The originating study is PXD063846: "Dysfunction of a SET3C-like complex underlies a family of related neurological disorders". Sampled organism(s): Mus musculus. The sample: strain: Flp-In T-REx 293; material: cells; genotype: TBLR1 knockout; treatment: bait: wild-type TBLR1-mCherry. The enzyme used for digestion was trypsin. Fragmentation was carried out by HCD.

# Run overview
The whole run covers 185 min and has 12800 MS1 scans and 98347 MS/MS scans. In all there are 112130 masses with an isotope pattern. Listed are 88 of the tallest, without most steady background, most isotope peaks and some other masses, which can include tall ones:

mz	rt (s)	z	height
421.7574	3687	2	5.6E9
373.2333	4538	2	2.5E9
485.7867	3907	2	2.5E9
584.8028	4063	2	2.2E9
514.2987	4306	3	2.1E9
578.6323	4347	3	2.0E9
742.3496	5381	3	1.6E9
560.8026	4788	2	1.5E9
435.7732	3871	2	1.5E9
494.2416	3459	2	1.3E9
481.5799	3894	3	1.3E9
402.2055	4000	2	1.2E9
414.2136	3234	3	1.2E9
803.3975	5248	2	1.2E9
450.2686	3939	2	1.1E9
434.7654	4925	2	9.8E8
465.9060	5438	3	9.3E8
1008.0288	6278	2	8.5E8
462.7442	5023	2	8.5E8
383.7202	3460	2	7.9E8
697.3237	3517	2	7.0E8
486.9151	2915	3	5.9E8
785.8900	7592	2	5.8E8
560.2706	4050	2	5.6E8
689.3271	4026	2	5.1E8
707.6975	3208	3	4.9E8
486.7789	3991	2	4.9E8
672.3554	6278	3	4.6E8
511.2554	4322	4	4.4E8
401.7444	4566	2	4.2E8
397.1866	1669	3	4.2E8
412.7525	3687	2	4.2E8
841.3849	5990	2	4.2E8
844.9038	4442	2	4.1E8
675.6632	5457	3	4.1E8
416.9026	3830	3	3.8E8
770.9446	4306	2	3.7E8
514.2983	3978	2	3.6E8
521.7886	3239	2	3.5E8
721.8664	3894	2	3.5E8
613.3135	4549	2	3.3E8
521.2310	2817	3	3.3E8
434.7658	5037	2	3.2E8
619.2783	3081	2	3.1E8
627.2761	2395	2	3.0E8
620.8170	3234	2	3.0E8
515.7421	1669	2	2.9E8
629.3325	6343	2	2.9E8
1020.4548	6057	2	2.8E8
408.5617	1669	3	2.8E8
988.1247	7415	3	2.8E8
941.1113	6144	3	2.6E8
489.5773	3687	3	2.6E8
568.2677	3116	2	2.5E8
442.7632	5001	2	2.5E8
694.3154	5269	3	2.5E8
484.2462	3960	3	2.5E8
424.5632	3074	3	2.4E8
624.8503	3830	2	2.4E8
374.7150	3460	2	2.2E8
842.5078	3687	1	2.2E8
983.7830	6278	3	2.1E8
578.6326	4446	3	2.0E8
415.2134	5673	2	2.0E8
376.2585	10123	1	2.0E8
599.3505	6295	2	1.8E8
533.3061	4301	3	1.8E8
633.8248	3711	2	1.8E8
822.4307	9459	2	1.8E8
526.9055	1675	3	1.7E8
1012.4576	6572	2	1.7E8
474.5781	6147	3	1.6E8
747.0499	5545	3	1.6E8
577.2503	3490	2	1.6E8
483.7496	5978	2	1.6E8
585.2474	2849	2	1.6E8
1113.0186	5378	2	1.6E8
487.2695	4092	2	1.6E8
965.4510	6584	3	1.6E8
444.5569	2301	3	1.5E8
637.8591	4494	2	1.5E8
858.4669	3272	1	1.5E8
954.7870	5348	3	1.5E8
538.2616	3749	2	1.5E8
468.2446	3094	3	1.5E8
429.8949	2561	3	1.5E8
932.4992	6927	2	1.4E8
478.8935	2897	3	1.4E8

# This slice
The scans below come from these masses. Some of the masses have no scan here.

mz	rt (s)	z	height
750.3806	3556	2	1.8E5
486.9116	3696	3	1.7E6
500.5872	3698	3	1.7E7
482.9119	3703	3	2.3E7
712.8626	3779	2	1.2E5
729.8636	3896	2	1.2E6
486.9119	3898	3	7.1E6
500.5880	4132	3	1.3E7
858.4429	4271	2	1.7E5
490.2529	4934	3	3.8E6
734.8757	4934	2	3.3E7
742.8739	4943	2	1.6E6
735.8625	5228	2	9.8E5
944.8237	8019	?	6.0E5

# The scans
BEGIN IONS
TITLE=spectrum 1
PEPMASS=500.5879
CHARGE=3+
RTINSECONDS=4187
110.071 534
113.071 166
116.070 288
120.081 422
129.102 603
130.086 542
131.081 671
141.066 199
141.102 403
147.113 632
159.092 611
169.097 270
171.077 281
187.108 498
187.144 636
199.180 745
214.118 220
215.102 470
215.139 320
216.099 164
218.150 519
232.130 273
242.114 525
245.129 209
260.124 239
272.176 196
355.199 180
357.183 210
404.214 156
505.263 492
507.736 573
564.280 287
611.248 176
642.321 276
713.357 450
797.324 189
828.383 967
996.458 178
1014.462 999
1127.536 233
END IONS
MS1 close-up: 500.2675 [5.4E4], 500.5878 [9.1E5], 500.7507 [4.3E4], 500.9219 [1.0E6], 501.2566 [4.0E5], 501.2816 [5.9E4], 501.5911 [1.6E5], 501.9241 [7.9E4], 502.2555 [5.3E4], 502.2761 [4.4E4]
Match: [Carbamidomethyl]-TTIIWDAHTGEAK
Reliability: likely
Fragment assignments: imm(H) 110.071, y1-H2O 129.102, y1-NH3 130.086, a1 131.081, y1 147.113, imm(W) 159.092, internal TI-CO 187.144, internal TI 215.139, y2 218.150, a2 232.130, b2-H2O 242.114, b2 260.124, b3-H2O 355.199, y7²⁺ 357.183, y4 404.214, y5 505.263, y9²⁺ 507.736, y10²⁺ 564.280, y6 642.321, y7 713.357, y8 828.383, y9-H2O 996.458, y9 1014.462

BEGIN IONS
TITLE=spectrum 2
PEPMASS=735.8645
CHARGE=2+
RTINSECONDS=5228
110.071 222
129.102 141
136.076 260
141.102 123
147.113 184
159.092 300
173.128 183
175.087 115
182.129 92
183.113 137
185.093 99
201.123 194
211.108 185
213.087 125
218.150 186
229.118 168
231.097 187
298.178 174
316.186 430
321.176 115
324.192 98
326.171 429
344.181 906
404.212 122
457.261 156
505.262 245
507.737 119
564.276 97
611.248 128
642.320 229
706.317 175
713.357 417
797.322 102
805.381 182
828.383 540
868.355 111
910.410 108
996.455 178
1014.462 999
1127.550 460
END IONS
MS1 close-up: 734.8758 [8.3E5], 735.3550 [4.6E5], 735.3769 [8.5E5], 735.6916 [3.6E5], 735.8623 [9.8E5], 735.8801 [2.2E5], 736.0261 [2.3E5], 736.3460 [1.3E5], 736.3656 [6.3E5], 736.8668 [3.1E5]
Match: [Formyl]-TTIIWDAHTGEAK
Reliability: very likely
Fragment assignments: imm(H) 110.071, y1-H2O 129.102, y1 147.113, imm(W) 159.092, y2-NH3 201.123, b2-H2O 213.087, y2 218.150, b2 231.097, a3 316.186, b3-H2O 326.171, b3 344.181, y4 404.212, b4 457.261, y5 505.262, y9²⁺ 507.737, y10²⁺ 564.276, y6 642.320, y7 713.357, y8 828.383, y9-H2O 996.455, y9 1014.462, y10 1127.550

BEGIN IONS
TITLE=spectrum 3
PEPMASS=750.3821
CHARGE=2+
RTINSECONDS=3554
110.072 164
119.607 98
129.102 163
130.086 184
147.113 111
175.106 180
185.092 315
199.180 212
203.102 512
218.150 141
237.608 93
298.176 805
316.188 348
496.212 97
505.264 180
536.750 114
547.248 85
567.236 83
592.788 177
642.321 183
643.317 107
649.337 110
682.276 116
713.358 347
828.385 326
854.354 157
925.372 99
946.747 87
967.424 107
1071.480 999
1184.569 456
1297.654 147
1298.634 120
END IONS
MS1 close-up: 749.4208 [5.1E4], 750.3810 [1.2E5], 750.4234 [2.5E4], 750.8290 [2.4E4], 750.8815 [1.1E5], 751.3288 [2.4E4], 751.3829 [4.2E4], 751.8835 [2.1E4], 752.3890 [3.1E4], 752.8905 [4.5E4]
Match: no confident match

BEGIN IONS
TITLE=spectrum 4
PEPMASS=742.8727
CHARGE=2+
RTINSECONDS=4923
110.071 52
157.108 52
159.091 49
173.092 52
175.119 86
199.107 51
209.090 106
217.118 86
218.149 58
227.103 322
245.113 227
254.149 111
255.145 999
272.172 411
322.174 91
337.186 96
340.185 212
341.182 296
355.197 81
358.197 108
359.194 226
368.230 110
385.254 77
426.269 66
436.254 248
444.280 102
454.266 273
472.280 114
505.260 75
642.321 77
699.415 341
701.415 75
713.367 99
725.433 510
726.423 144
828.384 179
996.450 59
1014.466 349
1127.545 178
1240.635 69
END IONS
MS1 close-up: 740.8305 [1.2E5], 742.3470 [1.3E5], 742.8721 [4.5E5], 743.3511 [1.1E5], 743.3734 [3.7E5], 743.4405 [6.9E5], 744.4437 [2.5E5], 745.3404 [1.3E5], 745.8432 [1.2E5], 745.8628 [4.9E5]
Compared with scan 2, the neutral mass is about 14.02 Da heavier. Recurring here: scan 2's y2, y5, y6, y7, y8, y9 and y10. Moved by the same mass: scan 2's b2 to 245.113, b3 to 358.197.
Match: [Acetyl]-TTIIWDAHTGEAK
Reliability: likely
Fragment assignments: imm(H) 110.071, imm(W) 159.091, a2 217.118, y2 218.149, b2-H2O 227.103, b2 245.113, b3-H2O 340.185, b3 358.197, y5 505.260, y6 642.321, y7 713.367, y8 828.384, y9-H2O 996.450, y9 1014.466, y10 1127.545, y11 1240.635

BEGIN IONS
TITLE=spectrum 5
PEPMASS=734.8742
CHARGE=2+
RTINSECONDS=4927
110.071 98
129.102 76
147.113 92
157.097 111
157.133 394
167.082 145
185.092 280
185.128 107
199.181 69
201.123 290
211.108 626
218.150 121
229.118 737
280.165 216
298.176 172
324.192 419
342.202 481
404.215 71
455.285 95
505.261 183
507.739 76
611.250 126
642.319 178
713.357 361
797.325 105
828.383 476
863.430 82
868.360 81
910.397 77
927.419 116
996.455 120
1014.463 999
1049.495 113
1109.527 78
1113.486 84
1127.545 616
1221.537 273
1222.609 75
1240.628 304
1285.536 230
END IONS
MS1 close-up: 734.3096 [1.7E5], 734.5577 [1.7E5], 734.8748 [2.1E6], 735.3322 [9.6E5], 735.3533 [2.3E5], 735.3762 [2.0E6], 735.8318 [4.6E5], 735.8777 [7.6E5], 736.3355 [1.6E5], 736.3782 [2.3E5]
Against scan 2, the neutral mass is about 1.98 Da lighter. Recurring here: that scan's y4, y5, y6, y7, y8, y9, y9²⁺ and y10. Shifted by that mass: that scan's b2 to 229.118, b3 to 342.202, b4 to 455.285.
Match: [Delta:H(2)C(2)]-TTIIWDAHTGEAK
Reliability: very likely
Fragment assignments: imm(H) 110.071, y1-H2O 129.102, y1 147.113, a2 201.123, b2-H2O 211.108, y2 218.150, b2 229.118, b3-H2O 324.192, b3 342.202, y4 404.215, b4 455.285, y5 505.261, y9²⁺ 507.739, y6 642.319, y7 713.357, y8 828.383, y9-H2O 996.455, y9 1014.463, y10-H2O 1109.527, y10 1127.545, y11-H2O 1222.609, y11 1240.628

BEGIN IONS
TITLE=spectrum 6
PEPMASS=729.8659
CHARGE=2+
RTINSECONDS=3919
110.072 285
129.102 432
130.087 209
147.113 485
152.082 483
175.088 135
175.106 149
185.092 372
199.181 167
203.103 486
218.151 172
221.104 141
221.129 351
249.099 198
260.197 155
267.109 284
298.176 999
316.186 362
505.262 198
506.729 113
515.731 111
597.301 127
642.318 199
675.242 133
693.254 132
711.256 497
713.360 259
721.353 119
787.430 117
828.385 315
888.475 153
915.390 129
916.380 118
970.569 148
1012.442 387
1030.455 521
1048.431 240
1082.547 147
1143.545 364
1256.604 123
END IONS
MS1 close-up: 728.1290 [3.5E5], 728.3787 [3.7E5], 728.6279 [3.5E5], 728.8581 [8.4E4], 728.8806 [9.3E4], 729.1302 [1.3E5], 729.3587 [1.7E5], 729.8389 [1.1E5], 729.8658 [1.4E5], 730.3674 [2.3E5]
Relative to scan 5, this peptide measures about 10.02 Da lighter. The peaks in common include that scan's y1, y2, y5, y6, y7 and y8.
Match: TTIIW[Oxidation]DAHTGEAK
Reliability: very likely
Fragment assignments: imm(H) 110.072, y1-H2O 129.102, y1-NH3 130.087, y1 147.113, a2 175.106, b2-H2O 185.092, b2 203.103, y2 218.151, b3-H2O 298.176, b3 316.186, y5 505.262, y9-H2O²⁺ 506.729, y9²⁺ 515.731, y6 642.318, y7 713.360, prec-NH3²⁺ 721.353, y8 828.385, y9-H2O 1012.442, y9 1030.455, y10 1143.545

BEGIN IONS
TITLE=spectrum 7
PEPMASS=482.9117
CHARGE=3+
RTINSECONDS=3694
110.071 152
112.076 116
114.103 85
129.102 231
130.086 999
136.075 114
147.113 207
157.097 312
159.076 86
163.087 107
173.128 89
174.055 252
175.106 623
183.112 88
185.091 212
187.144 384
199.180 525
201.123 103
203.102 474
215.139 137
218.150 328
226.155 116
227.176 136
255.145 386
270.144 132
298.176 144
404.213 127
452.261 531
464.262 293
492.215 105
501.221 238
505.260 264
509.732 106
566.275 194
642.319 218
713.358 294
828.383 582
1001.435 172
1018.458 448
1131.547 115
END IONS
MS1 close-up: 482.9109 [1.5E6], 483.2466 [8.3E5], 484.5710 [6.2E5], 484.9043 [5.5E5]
Compared with scan 6, the neutral mass is about 12.00 Da lighter. Shared peaks include that scan's b2, y1, y2, y5, y6, y7 and y8. Shifted by that mass, divided by the ion's charge: that scan's y9 to 1018.458, y9²⁺ to 509.732, y10 to 1131.547.
Match: TTIIW[Trp->Kynurenin]DAHTGEAK
Reliability: very likely
Fragment assignments: imm(H) 110.071, y1-H2O 129.102, y1-NH3 130.086, y1 147.113, internal TG 159.076, a2 175.106, b2-H2O 185.091, internal TI-CO 187.144, internal II-CO 199.180, y2-NH3 201.123, b2 203.102, internal TI 215.139, y2 218.150, internal II 227.176, b3-H2O 298.176, y4 404.213, y9-NH3²⁺ 501.221, y5 505.260, y9²⁺ 509.732, y10²⁺ 566.275, y6 642.319, y7 713.358, y8 828.383, y9-NH3 1001.435, y9 1018.458, y10 1131.547

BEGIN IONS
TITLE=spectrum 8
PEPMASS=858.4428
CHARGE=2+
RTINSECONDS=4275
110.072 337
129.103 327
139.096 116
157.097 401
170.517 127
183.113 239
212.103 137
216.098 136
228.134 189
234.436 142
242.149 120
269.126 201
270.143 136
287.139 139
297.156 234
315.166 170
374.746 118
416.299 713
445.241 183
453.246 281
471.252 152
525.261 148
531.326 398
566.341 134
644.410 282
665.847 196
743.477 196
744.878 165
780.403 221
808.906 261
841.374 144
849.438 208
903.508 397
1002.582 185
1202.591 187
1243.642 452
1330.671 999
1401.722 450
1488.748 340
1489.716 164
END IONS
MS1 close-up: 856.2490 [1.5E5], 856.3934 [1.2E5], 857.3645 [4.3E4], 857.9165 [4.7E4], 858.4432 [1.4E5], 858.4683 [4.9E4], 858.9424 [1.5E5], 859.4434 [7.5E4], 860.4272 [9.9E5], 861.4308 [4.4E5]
Match: VGASASD[Dehydrated]GSVC[Carbamidomethyl]VLDLRK
Reliability: toss-up
Runners-up: VGASASDGS[Dehydrated]VC[Carbamidomethyl]VLDLRK [long shot]
The fragments leave the site open.
Fragment assignments (top candidate): a2 129.103, b2 157.097, internal GAS 216.098, b3 228.134, b4-H2O 297.156, b4 315.166, y3 416.299, y4 531.326, y5 644.410, y12²⁺ 665.847, y6 743.477, y14²⁺ 744.878, y15²⁺ 780.403, y16²⁺ 808.906, prec-H2O²⁺ 849.438, y7 903.508, y8 1002.582, y11 1243.642, y12 1330.671, y13 1401.722, y14 1488.748

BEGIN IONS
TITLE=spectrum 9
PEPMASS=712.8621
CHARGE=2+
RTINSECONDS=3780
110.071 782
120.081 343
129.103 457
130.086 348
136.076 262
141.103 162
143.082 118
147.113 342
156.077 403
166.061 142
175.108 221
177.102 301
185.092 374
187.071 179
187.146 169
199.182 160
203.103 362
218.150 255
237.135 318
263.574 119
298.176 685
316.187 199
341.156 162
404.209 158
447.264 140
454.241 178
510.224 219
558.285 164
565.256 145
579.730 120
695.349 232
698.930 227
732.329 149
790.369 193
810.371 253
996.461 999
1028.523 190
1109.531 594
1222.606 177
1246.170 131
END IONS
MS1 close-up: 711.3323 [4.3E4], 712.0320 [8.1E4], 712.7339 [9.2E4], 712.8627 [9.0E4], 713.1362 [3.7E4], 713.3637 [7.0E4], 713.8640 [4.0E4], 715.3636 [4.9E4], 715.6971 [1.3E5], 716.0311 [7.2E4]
Compared with scan 7, this peptide measures about 22.00 Da lighter. Recurring here: scan 7's b2, y1, y2 and y4. Shifted by that mass: scan 7's y9 to 996.461, y10 to 1109.531.
Match: TTIIWDAHT[Dehydrated]GEAK
Reliability: likely
Fragment assignments: imm(H) 110.071, y1-H2O 129.103, y1-NH3 130.086, y1 147.113, a2 175.108, b2-H2O 185.092, internal DA 187.071, b2 203.103, y2 218.150, b3-H2O 298.176, b3 316.187, y4 404.209, y7 695.349, y8 810.371, y9 996.461, y10 1109.531, y11 1222.606

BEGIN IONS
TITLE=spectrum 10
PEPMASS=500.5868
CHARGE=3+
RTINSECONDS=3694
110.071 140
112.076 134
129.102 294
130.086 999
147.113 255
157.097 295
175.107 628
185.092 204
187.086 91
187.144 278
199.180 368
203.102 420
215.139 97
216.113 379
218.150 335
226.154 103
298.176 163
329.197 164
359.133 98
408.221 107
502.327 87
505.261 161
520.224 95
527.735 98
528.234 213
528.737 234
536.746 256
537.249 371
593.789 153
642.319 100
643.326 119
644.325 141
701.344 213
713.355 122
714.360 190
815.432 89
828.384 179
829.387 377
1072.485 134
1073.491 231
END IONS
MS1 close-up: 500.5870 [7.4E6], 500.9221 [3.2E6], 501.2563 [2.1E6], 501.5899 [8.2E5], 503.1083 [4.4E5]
Match: TTIIWD[Carbamidomethyl]AHTGEAK
Reliability: long shot
Fragment assignments: imm(H) 110.071, y1-H2O 129.102, y1-NH3 130.086, y1 147.113, a2 175.107, b2-H2O 185.092, b2 203.102, y2 218.150, b3-H2O 298.176, y5 505.261, y9-NH3²⁺ 527.735, y6 642.319, y7 713.355

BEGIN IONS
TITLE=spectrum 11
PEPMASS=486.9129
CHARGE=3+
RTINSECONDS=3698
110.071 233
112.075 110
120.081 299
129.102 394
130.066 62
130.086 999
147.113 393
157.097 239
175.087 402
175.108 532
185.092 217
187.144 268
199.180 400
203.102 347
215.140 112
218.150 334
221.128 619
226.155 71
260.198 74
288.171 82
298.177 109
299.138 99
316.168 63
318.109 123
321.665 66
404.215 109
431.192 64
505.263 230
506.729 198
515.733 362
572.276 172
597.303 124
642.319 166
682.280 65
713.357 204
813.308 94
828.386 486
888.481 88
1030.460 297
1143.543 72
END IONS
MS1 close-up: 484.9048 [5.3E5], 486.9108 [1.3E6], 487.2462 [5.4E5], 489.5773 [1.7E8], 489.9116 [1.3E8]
Same neutral mass as scan 6, in a different charge state, but 4 min earlier. The peaks in common include that scan's y2, y5, y6, y7, y8, y9, y9²⁺ and y10.
Match: TTIIW[Oxidation]DAHTGEAK
Reliability: very likely
Fragment assignments: imm(H) 110.071, y1-H2O 129.102, y1-NH3 130.086, y1 147.113, a2 175.108, b2-H2O 185.092, internal TI-CO 187.144, b2 203.102, internal TI 215.140, y2 218.150, internal IW[Oxidation]-CO 288.171, b3-H2O 298.177, internal IW[Oxidation] 316.168, internal W[Oxidation]D 318.109, y6²⁺ 321.665, y4 404.215, internal IW[Oxidation]D 431.192, y5 505.263, y9-H2O²⁺ 506.729, y9²⁺ 515.733, y10²⁺ 572.276, y6 642.319, y7 713.357, y8 828.386, y9 1030.460, y10 1143.543

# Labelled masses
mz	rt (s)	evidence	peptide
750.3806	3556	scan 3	unlabelled
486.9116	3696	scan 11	TTIIW[Oxidation]DAHTGEAK
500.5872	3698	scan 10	TTIIWD[Carbamidomethyl]AHTGEAK (only a guess)
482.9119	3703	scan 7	TTIIW[Trp->Kynurenin]DAHTGEAK
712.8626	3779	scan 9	TTIIWDAHT[Dehydrated]GEAK (uncertain)
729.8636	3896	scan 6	TTIIW[Oxidation]DAHTGEAK
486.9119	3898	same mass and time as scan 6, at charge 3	TTIIW[Oxidation]DAHTGEAK
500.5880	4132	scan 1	[Carbamidomethyl]-TTIIWDAHTGEAK (uncertain)
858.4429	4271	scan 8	VGASASD[Dehydrated]GSVC[Carbamidomethyl]VLDLRK (site uncertain)
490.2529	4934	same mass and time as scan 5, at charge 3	[Delta:H(2)C(2)]-TTIIWDAHTGEAK
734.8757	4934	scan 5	[Delta:H(2)C(2)]-TTIIWDAHTGEAK
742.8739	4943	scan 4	[Acetyl]-TTIIWDAHTGEAK (uncertain)
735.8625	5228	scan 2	[Formyl]-TTIIWDAHTGEAK
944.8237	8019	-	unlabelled